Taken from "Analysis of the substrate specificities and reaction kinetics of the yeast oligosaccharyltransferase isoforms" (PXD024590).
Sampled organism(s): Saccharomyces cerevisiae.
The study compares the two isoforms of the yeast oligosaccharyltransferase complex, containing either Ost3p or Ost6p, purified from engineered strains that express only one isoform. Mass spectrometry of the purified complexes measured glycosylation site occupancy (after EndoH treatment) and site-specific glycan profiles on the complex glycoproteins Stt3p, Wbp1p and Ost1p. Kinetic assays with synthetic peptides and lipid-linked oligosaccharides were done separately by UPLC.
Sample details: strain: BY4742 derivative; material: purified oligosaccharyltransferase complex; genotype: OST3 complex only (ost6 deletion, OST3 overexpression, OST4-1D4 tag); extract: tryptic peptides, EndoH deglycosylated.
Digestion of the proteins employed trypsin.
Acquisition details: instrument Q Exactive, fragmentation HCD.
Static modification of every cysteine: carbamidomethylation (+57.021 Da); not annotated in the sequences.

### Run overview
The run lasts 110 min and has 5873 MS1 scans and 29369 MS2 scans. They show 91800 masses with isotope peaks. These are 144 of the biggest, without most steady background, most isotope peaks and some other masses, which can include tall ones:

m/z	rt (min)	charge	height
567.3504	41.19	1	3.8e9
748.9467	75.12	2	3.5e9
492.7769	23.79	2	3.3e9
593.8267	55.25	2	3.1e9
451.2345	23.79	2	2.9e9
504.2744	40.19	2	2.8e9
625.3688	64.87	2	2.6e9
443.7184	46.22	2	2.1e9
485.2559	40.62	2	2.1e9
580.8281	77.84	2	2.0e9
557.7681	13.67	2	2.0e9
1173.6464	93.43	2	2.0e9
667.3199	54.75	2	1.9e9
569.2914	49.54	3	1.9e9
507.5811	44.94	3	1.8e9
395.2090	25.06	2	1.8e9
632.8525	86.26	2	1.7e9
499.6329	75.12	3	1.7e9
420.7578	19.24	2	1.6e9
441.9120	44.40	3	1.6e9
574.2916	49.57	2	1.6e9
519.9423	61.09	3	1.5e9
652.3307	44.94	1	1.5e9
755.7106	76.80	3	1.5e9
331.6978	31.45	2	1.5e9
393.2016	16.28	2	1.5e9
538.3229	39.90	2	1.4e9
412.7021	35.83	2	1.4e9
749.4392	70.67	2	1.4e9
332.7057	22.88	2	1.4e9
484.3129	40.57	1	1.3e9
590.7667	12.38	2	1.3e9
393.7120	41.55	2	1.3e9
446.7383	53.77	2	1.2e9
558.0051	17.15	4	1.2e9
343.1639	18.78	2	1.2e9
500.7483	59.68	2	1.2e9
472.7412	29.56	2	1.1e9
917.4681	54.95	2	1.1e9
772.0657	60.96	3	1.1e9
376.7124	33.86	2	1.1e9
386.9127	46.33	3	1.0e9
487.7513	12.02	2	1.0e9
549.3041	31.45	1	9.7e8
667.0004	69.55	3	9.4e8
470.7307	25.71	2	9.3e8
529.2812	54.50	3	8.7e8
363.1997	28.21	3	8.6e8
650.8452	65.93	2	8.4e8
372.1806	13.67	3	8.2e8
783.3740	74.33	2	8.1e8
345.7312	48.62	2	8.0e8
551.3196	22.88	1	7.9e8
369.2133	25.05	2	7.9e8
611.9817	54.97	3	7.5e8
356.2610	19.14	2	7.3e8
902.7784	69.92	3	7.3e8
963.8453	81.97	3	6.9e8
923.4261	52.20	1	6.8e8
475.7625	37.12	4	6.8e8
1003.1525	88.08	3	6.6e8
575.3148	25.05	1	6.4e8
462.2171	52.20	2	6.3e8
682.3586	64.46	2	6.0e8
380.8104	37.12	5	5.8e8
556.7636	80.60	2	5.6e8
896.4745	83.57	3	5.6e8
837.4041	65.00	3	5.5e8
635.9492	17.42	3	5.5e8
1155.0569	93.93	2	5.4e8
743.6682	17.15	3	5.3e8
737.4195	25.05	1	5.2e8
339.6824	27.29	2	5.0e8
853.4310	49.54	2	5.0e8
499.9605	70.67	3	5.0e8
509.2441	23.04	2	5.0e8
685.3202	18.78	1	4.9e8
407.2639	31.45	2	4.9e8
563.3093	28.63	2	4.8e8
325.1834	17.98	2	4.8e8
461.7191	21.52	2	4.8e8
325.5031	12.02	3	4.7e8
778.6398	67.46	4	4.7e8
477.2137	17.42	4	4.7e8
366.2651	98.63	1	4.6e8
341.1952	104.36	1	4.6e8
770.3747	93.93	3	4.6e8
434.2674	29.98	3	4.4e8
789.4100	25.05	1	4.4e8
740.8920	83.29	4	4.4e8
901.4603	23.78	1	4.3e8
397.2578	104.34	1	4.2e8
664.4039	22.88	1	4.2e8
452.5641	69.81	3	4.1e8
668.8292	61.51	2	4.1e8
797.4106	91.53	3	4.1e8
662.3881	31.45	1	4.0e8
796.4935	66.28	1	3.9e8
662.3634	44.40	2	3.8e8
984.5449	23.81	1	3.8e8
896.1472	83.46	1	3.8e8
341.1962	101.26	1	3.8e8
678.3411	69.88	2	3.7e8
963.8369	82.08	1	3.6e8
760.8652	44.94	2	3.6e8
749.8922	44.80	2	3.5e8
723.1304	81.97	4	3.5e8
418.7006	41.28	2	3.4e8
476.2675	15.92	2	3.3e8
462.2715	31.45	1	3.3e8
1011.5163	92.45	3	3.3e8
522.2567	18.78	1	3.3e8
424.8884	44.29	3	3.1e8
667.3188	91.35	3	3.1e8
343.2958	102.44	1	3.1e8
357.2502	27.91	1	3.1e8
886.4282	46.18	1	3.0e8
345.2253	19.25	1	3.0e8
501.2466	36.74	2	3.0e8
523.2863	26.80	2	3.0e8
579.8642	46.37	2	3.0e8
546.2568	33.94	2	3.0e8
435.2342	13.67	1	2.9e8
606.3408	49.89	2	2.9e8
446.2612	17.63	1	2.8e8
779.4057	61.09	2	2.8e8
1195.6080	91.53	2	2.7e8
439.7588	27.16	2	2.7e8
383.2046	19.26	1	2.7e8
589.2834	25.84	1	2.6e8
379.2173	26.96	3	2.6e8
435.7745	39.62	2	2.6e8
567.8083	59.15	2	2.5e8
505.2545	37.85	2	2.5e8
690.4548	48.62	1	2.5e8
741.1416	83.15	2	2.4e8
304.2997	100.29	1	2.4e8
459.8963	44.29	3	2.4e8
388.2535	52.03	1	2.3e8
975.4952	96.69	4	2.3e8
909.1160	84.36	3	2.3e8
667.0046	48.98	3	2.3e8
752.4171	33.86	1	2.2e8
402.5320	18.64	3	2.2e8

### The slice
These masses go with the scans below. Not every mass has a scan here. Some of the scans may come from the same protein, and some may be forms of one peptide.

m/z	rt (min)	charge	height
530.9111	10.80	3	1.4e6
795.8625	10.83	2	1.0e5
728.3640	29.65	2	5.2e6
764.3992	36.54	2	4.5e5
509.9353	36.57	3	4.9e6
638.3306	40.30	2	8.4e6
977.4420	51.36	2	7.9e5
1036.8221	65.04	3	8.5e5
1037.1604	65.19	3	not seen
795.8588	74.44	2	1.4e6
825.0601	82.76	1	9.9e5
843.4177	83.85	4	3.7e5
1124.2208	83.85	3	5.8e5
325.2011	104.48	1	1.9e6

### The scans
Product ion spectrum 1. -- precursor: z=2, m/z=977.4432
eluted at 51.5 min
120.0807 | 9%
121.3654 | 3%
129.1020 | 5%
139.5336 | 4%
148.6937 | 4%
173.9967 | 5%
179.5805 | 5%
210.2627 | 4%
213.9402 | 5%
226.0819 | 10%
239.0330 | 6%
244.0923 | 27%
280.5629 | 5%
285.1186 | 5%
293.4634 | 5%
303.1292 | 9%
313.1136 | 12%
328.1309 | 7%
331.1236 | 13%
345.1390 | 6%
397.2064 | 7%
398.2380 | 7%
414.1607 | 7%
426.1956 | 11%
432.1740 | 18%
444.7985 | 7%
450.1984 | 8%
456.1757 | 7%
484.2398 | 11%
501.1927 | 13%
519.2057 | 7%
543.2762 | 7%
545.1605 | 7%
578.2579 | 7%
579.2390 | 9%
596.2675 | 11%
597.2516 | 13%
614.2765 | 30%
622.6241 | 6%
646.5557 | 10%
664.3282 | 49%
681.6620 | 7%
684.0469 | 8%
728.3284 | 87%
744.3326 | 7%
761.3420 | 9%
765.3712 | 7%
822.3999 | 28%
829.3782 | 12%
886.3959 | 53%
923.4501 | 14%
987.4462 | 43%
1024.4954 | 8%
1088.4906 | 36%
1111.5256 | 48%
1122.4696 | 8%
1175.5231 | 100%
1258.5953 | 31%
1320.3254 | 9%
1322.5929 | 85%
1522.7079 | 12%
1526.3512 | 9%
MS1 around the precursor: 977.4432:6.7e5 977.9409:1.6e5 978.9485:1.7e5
Assigned peaks: 397.2064: y3 +SYK, 484.2398: y4 +S, 728.3284: y6 +PM[+15.9949], 829.3782: y7 +T, 886.3959: y8 +G, 987.4462: y9 +T, 1088.4906: y10 +T, 1175.5231: y11 +S, 1322.5929: y12 +F, 1522.7079: y14 +SL, 303.1292: b3 +STN, 432.1740: b4 +E, 519.2057: b5 +S, 129.1020: y1-H2O, 664.3282: y6-CH4SO, 822.3999: y8-CH4SO, 923.4501: y9-CH4SO, 1024.4954: y10-CH4SO, 1111.5256: y11-CH4SO, 1258.5953: y12-CH4SO, 285.1186: b3-H2O, 414.1607: b4-H2O, 501.1927: b5-H2O, 614.2765: b6-H2O, 761.3420: b7-H2O, 226.0819: int NE-H2O, 244.0923: int NE, 313.1136: int NES-H2O, 331.1236: int NES, 345.1390: int TNE, 120.0807: imm(F)
Proposed peptide: STNESLFSTTGTPM[+15.9949]SSYK [99%]
From: Uncharacterized protein YEL043W (YEL043W, P32618)

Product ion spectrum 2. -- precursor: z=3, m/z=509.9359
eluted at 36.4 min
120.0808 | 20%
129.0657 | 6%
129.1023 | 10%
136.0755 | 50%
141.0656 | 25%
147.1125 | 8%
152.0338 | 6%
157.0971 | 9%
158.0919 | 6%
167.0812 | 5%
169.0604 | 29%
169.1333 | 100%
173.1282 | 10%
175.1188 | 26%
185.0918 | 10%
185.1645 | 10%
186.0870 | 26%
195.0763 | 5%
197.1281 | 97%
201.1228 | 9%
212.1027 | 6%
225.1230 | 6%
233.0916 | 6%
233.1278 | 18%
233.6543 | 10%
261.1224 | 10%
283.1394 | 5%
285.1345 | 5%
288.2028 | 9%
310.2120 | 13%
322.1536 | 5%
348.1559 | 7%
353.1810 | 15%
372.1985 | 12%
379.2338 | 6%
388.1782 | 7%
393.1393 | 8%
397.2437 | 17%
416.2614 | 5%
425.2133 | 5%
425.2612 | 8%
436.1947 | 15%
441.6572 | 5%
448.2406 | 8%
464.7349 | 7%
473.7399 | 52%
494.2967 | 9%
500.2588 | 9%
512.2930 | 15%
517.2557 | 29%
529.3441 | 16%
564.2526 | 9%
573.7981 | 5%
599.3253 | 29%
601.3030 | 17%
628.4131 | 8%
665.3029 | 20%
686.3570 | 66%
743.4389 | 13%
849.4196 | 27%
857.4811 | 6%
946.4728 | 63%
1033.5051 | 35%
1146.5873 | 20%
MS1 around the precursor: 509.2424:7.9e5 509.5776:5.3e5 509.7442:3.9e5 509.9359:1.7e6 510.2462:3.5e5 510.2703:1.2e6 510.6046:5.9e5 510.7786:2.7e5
Assigned peaks: 175.1188: y1 +R, 288.2028: y2 +L, 425.2612: y3 +H, 512.2930: y4 +S, 599.3253: y5 +S, 686.3570: y6 +S, 849.4196: y7 +Y, 425.2133: y7++, 946.4728: y8 +P, 473.7399: y8++, 1033.5051: y9 +S, 517.2557: y9++, 1146.5873: y10 +I, 573.7981: y10++, 448.2406: y12+++ +PV, 186.0870: b2 +AN, 283.1394: b3 +P, 464.7349: y8-H2O++, 169.0604: b2-NH3, 158.0919: a2, 157.0971: int SP-CO, 167.0812: int SP-H2O, 169.1333: int PV-CO, 173.1282: int IS-CO, 185.0918: int SP, 197.1281: int PV, 201.1228: int IS, 212.1027: int NP, 233.1278: int PY-CO, 261.1224: int PY, 310.2120: int PVI, 348.1559: int SPY, 397.2437: int PVIS, 494.2967: int PVISP, 136.0755: imm(Y)
Proposed peptide: ANPVISPYSSSHLR [99%]
From: Uncharacterized protein YEL043W (YEL043W, P32618)

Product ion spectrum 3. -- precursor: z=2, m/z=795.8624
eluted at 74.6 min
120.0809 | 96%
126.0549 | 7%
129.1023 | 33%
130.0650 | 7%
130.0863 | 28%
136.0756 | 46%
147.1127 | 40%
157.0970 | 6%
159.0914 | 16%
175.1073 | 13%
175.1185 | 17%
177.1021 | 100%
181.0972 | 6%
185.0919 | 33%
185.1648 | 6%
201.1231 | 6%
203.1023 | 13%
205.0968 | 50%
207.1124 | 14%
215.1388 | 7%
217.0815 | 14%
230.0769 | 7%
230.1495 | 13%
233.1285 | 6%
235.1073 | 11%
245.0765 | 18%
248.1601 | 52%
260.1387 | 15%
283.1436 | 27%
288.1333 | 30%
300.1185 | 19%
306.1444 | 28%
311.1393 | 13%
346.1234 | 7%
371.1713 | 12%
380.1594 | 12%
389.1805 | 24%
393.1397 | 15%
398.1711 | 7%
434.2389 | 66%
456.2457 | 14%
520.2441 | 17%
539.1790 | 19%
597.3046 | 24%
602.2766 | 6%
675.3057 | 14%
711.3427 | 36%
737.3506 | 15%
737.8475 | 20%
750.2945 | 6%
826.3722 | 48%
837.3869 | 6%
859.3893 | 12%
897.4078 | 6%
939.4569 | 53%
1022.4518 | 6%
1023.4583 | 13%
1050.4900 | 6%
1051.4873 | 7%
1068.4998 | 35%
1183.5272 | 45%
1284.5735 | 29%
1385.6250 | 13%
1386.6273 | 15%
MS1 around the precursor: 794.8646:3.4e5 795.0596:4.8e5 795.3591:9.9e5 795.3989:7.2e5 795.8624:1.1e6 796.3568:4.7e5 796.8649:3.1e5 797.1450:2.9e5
Assigned peaks: 147.1127: y1 +K, 248.1601: y2 +T, 434.2389: y3 +W, 597.3046: y4 +Y, 711.3427: y5 +N, 826.3722: y6 +D, 939.4569: y7 +L, 1068.4998: y8 +E, 1183.5272: y9 +D, 1284.5735: y10 +T, 1385.6250: y11 +T, 205.0968: b2 +GF, 306.1444: b3 +T, 129.1023: y1-H2O, 130.0863: y1-NH3, 230.1495: y2-H2O, 1050.4900: y8-H2O, 288.1333: b3-H2O, 389.1805: b4-H2O, 177.1021: a2, 175.1073: int TT-CO, 185.0919: int TT-H2O, 203.1023: int TT, 217.0815: int TD, 230.0769: int DN, 245.0765: int DE, 346.1234: int TDE, 393.1397: int DNY, 120.0809: imm(F), 136.0756: imm(Y), 159.0914: imm(W), 1051.4873: y8-H2O isotope, 1386.6273: y11 isotope
Proposed peptide: GFTTDELDNYWTK at M+1 [99%]
From: Uncharacterized protein YEL043W (YEL043W, P32618)

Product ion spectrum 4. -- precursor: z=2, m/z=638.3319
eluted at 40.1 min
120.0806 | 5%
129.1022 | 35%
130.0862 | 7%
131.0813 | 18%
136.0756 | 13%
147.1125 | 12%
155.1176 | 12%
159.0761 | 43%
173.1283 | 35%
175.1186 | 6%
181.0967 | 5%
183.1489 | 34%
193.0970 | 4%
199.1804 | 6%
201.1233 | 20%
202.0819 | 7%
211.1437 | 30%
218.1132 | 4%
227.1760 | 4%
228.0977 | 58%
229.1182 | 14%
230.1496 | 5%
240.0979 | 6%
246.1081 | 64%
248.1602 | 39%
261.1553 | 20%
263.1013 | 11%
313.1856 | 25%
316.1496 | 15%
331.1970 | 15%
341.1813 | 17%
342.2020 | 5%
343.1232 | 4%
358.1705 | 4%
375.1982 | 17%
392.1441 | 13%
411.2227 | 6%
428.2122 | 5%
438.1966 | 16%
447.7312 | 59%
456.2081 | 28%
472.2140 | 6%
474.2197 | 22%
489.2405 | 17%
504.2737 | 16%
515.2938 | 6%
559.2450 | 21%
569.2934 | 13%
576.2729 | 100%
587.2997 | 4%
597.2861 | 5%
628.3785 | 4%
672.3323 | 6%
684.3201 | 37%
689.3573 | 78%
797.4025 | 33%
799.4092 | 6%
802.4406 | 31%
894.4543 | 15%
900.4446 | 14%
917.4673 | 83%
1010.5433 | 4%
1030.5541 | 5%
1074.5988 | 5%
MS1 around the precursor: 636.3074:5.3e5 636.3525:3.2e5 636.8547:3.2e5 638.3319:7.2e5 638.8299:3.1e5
Assigned peaks: 147.1125: y1 +K, 261.1553: y2 +N, 375.1982: y3 +N, 489.2405: y4 +N, 576.2729: y5 +S, 689.3573: y6 +I, 802.4406: y7 +L, 917.4673: y8 +D, 1030.5541: y9 +I, 159.0761: b2 +TG, 246.1081: b3 +S, 474.2197: b5 +ID, 587.2997: b6 +L, 129.1022: y1-H2O, 130.0862: y1-NH3, 358.1705: y3-NH3, 472.2140: y4-NH3, 559.2450: y5-NH3, 672.3323: y6-NH3, 900.4446: y8-NH3, 228.0977: b3-H2O, 341.1813: b4-H2O, 456.2081: b5-H2O, 569.2934: b6-H2O, 131.0813: a2, 218.1132: a3, 173.1283: int SI-CO, 199.1804: int LI-CO, 201.1233: int SI, 202.0819: int SN, 227.1760: int LI, 229.1182: int ID, 316.1496: int SID, 342.2020: int IDL
Proposed peptide: TGSIDLISNNNK [99%]
From: Uncharacterized protein YEL043W (YEL043W, P32618)

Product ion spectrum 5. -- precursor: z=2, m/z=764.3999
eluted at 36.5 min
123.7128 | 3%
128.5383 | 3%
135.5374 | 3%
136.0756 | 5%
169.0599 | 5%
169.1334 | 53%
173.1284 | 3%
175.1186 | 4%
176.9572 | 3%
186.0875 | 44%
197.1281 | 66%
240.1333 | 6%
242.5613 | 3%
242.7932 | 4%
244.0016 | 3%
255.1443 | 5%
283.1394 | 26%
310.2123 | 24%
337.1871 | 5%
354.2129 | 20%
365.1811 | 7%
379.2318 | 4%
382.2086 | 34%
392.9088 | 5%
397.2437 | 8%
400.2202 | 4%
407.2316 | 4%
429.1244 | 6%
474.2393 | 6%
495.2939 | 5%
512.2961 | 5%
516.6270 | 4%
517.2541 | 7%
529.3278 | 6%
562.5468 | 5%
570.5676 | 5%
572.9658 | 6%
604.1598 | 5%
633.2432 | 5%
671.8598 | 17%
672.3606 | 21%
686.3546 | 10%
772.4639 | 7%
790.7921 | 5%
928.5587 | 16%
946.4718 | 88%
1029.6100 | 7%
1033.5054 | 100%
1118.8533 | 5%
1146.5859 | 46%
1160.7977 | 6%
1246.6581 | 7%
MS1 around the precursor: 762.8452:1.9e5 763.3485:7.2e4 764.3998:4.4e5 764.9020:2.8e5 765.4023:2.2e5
The same neutral mass as scan 2, at another charge and at about the same time. Recurring here: that scan's b3, y1, y4, y6, y8, y9, y9++ and y10.
Assigned peaks: 175.1186: y1 +R, 512.2961: y4 +SHL, 686.3546: y6 +SS, 946.4718: y8 +PY, 1033.5054: y9 +S, 517.2541: y9++, 1146.5859: y10 +I, 671.8598: y12++ +PV, 186.0875: b2 +AN, 283.1394: b3 +P, 382.2086: b4 +V, 495.2939: b5 +I, 169.0599: b2-NH3, 365.1811: b4-NH3, 255.1443: a3, 354.2129: a4, 169.1334: int PV-CO, 197.1281: int PV, 310.2123: int PVI, 397.2437: int PVIS, 136.0756: imm(Y), 672.3606: y12++ isotope
Proposed peptide: ANPVISPYSSSHLR [99%]
From: Uncharacterized protein YEL043W (YEL043W, P32618)

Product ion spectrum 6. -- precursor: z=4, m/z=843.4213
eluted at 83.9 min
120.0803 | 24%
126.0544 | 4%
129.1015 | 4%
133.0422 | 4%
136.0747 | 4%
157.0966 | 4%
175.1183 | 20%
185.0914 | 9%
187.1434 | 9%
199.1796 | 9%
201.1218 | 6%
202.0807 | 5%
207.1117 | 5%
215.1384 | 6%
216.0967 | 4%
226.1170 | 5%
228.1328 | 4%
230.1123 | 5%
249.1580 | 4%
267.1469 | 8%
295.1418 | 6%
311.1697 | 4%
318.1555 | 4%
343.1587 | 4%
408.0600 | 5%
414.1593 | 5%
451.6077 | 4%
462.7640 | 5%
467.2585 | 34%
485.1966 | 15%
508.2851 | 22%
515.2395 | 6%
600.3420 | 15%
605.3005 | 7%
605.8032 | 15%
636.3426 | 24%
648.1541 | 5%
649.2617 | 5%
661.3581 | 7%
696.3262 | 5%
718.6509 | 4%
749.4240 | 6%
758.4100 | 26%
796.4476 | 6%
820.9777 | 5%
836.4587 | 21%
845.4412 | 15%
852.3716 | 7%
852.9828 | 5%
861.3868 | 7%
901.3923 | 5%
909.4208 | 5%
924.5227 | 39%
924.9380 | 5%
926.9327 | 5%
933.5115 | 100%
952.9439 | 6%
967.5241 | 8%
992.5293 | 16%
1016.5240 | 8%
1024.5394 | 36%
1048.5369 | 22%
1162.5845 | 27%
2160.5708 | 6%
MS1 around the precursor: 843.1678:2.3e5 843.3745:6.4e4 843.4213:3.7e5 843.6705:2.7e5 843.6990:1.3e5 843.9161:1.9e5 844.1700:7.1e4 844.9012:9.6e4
Assigned peaks: 175.1183: y1 +R, 508.2851: y4 +SFV, 636.3426: y5 +Q, 749.4240: y6 +L, 836.4587: y7 +S, 933.5115: y8 +P, 467.2585: y8++, 1048.5369: y9 +D, 1162.5845: y10 +N, 230.1123: b2 +QT, 414.1593: b4-NH3, 485.1966: b5-NH3, 952.9439: b18-H2O++, 157.0966: int PS-CO, 185.0914: int PS, 187.1434: int TL-CO, 201.1218: int SL, 202.0807: int SN, 215.1384: int TL, 216.0967: int TN, 226.1170: int PQ, 228.1328: int LN, 343.1587: int LND, 120.0803: imm(F)
Proposed peptide: QTSNATNTNPM[+15.9949]HPQSLLAATLNDPSLQSFVR at M+1 [80%]
From: Uncharacterized protein YEL043W (YEL043W, P32618), if the peptide is right

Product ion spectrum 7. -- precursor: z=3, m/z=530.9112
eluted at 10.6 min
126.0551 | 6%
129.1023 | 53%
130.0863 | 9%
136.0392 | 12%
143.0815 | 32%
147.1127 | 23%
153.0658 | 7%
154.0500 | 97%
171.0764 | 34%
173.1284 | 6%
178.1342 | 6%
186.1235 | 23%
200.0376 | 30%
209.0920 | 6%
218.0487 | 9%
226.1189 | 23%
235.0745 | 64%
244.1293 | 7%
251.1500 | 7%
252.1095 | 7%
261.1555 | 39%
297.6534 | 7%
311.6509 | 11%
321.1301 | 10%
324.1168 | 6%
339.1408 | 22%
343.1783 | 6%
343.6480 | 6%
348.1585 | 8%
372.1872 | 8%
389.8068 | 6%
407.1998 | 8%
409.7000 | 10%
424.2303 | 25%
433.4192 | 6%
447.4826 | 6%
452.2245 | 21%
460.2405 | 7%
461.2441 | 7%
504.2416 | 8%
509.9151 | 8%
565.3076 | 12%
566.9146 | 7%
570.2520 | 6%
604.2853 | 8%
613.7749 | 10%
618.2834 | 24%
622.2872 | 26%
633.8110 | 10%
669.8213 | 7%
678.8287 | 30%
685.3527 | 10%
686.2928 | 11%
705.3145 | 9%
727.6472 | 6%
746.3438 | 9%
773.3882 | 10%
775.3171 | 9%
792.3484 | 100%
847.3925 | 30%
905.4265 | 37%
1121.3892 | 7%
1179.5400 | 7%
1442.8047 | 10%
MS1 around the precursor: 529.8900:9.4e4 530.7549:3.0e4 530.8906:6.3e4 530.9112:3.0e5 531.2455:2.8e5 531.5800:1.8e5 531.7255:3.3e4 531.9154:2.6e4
Assigned peaks: 147.1127: y1 +K, 261.1555: y2 +N, 504.2416: y4 +NE, 618.2834: y5 +N, 705.3145: y6 +S, 792.3484: y7 +S, 905.4265: y8 +I, 622.2872: y11++ +SNH, 678.8287: y12++ +L, 235.0745: b2 +SM[+15.9949], 348.1585: b3 +L, 686.2928: b6 +SNH, 343.6480: b6++, 129.1023: y1-H2O, 130.0863: y1-NH3, 244.1293: y2-NH3, 372.1872: y3-H2O, 775.3171: y7-NH3, 570.2520: y10-NH3++, 613.7749: y11-NH3++, 669.8213: y12-H2O++, 171.0764: b2-CH4SO, 251.1500: int HI, 252.1095: int NH, 321.1301: int SNH-H2O, 339.1408: int SNH, 452.2245: int LSNH
Proposed peptide: SM[+15.9949]LSNHISSNNENK [99%]
From: Uncharacterized protein YEL043W (YEL043W, P32618)

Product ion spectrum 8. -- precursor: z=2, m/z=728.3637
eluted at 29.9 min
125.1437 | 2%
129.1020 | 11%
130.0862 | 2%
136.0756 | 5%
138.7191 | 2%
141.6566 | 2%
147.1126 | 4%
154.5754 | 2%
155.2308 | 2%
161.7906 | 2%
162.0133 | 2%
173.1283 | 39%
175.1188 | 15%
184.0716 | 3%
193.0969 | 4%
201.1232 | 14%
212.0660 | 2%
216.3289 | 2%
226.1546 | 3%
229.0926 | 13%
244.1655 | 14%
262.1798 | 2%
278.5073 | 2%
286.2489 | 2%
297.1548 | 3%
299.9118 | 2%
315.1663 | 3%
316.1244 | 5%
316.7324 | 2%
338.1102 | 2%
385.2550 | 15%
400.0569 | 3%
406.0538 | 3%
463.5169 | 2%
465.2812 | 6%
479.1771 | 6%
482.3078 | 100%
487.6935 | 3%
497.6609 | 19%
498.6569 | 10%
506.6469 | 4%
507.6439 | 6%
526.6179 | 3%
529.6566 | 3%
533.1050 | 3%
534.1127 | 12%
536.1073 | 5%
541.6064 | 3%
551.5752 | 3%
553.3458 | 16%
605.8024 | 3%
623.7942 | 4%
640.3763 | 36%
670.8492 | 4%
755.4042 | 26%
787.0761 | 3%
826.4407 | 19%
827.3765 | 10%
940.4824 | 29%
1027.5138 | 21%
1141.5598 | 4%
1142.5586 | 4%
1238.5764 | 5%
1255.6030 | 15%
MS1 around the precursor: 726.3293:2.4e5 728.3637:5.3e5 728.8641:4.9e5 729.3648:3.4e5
Assigned peaks: 175.1188: y1 +R, 385.2550: y3 +PL, 482.3078: y4 +P, 553.3458: y5 +A, 640.3763: y6 +S, 755.4042: y7 +D, 826.4407: y8 +A, 940.4824: y9 +N, 1027.5138: y10 +S, 1141.5598: y11 +N, 1255.6030: y12 +N, 201.1232: b2 +SI, 315.1663: b3 +N, 465.2812: y4-NH3, 1238.5764: y12-NH3, 297.1548: b3-H2O, 173.1283: a2, 229.0926: int NN, 316.1244: int NNS, 1142.5586: y11 isotope
Proposed peptide: SINNSNADSAPPLR [99%]
From: Uncharacterized protein YEL043W (YEL043W, P32618)

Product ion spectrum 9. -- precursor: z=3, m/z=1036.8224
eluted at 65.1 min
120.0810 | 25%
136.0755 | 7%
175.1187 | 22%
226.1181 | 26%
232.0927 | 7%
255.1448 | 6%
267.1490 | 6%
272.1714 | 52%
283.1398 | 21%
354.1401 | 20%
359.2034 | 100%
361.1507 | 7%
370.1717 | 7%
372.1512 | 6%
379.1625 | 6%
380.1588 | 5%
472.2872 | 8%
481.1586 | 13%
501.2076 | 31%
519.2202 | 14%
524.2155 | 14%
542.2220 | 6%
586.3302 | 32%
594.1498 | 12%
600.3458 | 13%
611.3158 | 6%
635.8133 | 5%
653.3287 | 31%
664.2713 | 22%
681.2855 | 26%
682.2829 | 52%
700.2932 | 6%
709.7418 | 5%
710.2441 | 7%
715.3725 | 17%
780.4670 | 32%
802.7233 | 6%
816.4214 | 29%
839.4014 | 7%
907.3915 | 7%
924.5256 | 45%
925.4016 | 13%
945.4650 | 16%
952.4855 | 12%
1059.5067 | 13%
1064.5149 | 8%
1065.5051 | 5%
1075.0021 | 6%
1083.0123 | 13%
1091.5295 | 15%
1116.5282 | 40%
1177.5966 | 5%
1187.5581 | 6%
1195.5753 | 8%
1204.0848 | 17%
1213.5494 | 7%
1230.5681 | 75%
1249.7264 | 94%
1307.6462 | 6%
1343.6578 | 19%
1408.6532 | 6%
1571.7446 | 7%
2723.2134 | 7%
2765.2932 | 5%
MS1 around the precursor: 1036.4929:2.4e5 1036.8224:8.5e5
Assigned peaks: 175.1187: y1 +R, 272.1714: y2 +P, 359.2034: y3 +S, 472.2872: y4 +I, 586.3302: y5 +N, 715.3725: y6 +E, 816.4214: y7 +T, 945.4650: y8 +E, 1059.5067: y9 +N, 1116.5282: y10 +G, 1230.5681: y11 +N, 1343.6578: y12 +I, 1571.7446: y14 +NN, 1091.5295: y20++, 1204.0848: y22++ +PQ, 232.0927: b3 +SGS, 379.1625: b4 +F, 542.2220: b5 +Y, 700.2932: b7 +SA, 925.4016: b9 +PQ, 255.1448: y2-NH3, 1213.5494: y11-NH3, 1083.0123: y20-NH3++, 1195.5753: y22-NH3++, 361.1507: b4-H2O, 524.2155: b5-H2O, 682.2829: b7-H2O, 907.3915: b9-H2O, 226.1181: int PQ, 283.1398: int PAN, 370.1717: int PANS, 611.3158: int PANSLQ, 120.0810: imm(F), 136.0755: imm(Y)
Proposed peptide: SGSFYSAPQPANSLQNNINGNETENISPR at M+2 [99%]
From: Uncharacterized protein YEL043W (YEL043W, P32618)

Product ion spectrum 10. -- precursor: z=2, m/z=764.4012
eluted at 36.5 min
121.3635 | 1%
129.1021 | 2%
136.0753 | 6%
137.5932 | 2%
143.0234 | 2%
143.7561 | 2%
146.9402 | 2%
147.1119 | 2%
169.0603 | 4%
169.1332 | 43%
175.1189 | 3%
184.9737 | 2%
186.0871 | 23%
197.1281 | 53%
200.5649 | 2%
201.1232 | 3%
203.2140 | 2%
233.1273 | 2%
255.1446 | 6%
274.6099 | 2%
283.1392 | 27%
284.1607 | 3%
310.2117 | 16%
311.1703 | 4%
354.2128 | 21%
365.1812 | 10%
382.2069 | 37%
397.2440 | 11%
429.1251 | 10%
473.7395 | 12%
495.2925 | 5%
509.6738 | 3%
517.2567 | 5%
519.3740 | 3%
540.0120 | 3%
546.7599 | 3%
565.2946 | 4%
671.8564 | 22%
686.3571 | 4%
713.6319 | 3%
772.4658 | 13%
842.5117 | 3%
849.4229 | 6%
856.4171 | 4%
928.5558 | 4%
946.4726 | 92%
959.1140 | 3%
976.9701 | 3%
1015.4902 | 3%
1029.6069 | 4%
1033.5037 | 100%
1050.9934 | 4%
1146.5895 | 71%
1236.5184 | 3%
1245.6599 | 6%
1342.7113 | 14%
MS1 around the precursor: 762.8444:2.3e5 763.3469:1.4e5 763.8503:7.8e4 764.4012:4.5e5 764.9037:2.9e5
The same neutral mass as scan 2, in a different charge state and at about the same time. The peaks in common include scan 2's y1, y6, y7, y8, y8++, y9, y9++ and y10.
Assigned peaks: 175.1189: y1 +R, 686.3571: y6, 849.4229: y7 +Y, 946.4726: y8 +P, 473.7395: y8++, 1033.5037: y9 +S, 517.2567: y9++, 1146.5895: y10 +I, 1245.6599: y11 +V, 1342.7113: y12 +P, 671.8564: y12++, 186.0871: b2 +AN, 283.1392: b3 +P, 382.2069: b4 +V, 495.2925: b5 +I, 1015.4902: y9-H2O, 169.0603: b2-NH3, 365.1812: b4-NH3, 565.2946: b6-NH3, 255.1446: a3, 354.2128: a4, 169.1332: int PV-CO, 197.1281: int PV, 201.1232: int IS, 310.2117: int PVI, 311.1703: int NPV, 397.2440: int PVIS, 136.0753: imm(Y)
Proposed peptide: ANPVISPYSSSHLR [99%]
From: Uncharacterized protein YEL043W (YEL043W, P32618)

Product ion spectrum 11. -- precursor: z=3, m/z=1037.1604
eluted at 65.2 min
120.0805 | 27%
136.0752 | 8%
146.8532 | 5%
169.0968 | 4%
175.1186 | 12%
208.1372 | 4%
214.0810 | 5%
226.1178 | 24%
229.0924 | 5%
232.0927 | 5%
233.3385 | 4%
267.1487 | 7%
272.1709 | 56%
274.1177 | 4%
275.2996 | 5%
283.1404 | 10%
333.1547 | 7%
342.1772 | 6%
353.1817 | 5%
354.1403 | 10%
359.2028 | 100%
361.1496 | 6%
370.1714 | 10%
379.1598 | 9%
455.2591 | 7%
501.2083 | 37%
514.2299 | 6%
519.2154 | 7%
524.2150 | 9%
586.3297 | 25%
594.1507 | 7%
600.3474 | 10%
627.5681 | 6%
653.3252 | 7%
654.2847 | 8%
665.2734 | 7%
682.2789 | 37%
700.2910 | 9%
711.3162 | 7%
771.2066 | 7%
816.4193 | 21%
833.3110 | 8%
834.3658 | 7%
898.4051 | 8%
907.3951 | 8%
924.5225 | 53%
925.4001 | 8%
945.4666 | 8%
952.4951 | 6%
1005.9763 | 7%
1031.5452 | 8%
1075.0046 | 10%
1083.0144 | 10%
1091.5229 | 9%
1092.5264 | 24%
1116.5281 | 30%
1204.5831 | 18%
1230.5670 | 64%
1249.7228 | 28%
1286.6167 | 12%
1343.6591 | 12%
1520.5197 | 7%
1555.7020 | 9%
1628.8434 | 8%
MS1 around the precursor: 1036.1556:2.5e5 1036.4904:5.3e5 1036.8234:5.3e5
Assigned peaks: 175.1186: y1 +R, 272.1709: y2 +P, 359.2028: y3 +S, 586.3297: y5 +NI, 816.4193: y7 +TE, 945.4666: y8 +E, 1116.5281: y10 +GN, 1230.5670: y11 +N, 1343.6591: y12 +I, 1091.5229: y20++, 232.0927: b3 +SGS, 379.1598: b4 +F, 700.2910: b7 +YSA, 925.4001: b9 +PQ, 342.1772: y3-NH3, 455.2591: y4-NH3, 1083.0144: y20-NH3++, 214.0810: b3-H2O, 361.1496: b4-H2O, 524.2150: b5-H2O, 682.2789: b7-H2O, 907.3951: b9-H2O, 169.0968: int AP, 226.1178: int PQ, 229.0924: int NN, 283.1404: int PAN, 370.1714: int PANS, 120.0805: imm(F), 136.0752: imm(Y)
Proposed peptide: SGSFYSAPQPANSLQNNINGNETENISPR at M+3 [85%]
From: Uncharacterized protein YEL043W (YEL043W, P32618)

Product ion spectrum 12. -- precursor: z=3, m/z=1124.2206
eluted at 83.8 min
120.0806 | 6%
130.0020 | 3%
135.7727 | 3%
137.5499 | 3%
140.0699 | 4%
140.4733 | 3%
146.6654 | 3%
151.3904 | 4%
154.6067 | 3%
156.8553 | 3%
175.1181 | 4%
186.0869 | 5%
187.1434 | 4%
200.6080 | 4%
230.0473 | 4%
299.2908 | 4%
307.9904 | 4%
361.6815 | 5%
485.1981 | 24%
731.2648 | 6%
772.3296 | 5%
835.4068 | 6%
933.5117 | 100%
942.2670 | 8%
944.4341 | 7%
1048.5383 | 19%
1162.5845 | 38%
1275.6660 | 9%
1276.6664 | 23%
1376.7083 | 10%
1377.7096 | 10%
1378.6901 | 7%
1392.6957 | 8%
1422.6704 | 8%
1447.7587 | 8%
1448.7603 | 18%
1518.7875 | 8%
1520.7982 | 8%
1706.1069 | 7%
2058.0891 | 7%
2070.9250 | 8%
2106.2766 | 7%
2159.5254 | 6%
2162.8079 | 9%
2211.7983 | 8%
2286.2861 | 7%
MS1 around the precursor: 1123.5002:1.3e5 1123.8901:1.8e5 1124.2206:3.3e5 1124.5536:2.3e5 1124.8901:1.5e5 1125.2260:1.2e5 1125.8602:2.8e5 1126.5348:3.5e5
Assigned peaks: 175.1181: y1 +R, 933.5117: y8, 1048.5383: y9 +D, 1162.5845: y10 +N, 1275.6660: y11 +L, 1376.7083: y12 +T, 1447.7587: y13 +A, 1518.7875: y14 +A, 485.1981: b5-NH3, 1422.6704: b27-H2O++, 186.0869: int NA, 120.0806: imm(F), 1276.6664: y11 isotope, 1377.7096: y12 isotope, 1448.7603: y13 isotope
Proposed peptide: QTSNATNTNPM[+15.9949]HPQSLLAATLNDPSLQSFVR at M+1 [60%]; or QTSNATN[+0.9840]TNPM[+15.9949]HPQSLLAATLNDPSLQSFVR [10%]; or QTSN[+0.9840]ATNTNPM[+15.9949]HPQSLLAATLNDPSLQSFVR [10%]
The extra dalton could be deamidation or an isotope peak.
From: Uncharacterized protein YEL043W (YEL043W, P32618)

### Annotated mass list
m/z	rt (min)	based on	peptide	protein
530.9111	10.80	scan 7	SM[+15.9949]LSNHISSNNENK	YEL043W
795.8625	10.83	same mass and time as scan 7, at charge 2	SM[+15.9949]LSNHISSNNENK	YEL043W
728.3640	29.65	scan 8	SINNSNADSAPPLR	YEL043W
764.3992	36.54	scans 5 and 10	ANPVISPYSSSHLR	YEL043W
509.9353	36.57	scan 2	ANPVISPYSSSHLR	YEL043W
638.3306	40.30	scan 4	TGSIDLISNNNK	YEL043W
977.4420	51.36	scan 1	STNESLFSTTGTPM[+15.9949]SSYK	YEL043W
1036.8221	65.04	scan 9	SGSFYSAPQPANSLQNNINGNETENISPR at M+2	YEL043W
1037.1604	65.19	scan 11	SGSFYSAPQPANSLQNNINGNETENISPR at M+3	YEL043W
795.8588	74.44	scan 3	GFTTDELDNYWTK at M+1	YEL043W
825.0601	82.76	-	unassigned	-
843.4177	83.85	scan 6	QTSNATNTNPM[+15.9949]HPQSLLAATLNDPSLQSFVR at M+1 (uncertain)	YEL043W, if the peptide is right
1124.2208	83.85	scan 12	QTSNATNTNPM[+15.9949]HPQSLLAATLNDPSLQSFVR at M+1 (uncertain)	YEL043W
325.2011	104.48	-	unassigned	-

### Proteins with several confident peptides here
- Scans 1, 2, 3, 4, 5, 7, 8, 9, 10, 11 and 12: 8 peptides of Uncharacterized protein YEL043W (YEL043W, P32618). These scans cover residues 522-547, 579-592, 679-691 and 698-789 of its 956 residues. Scan 6 may belong here too.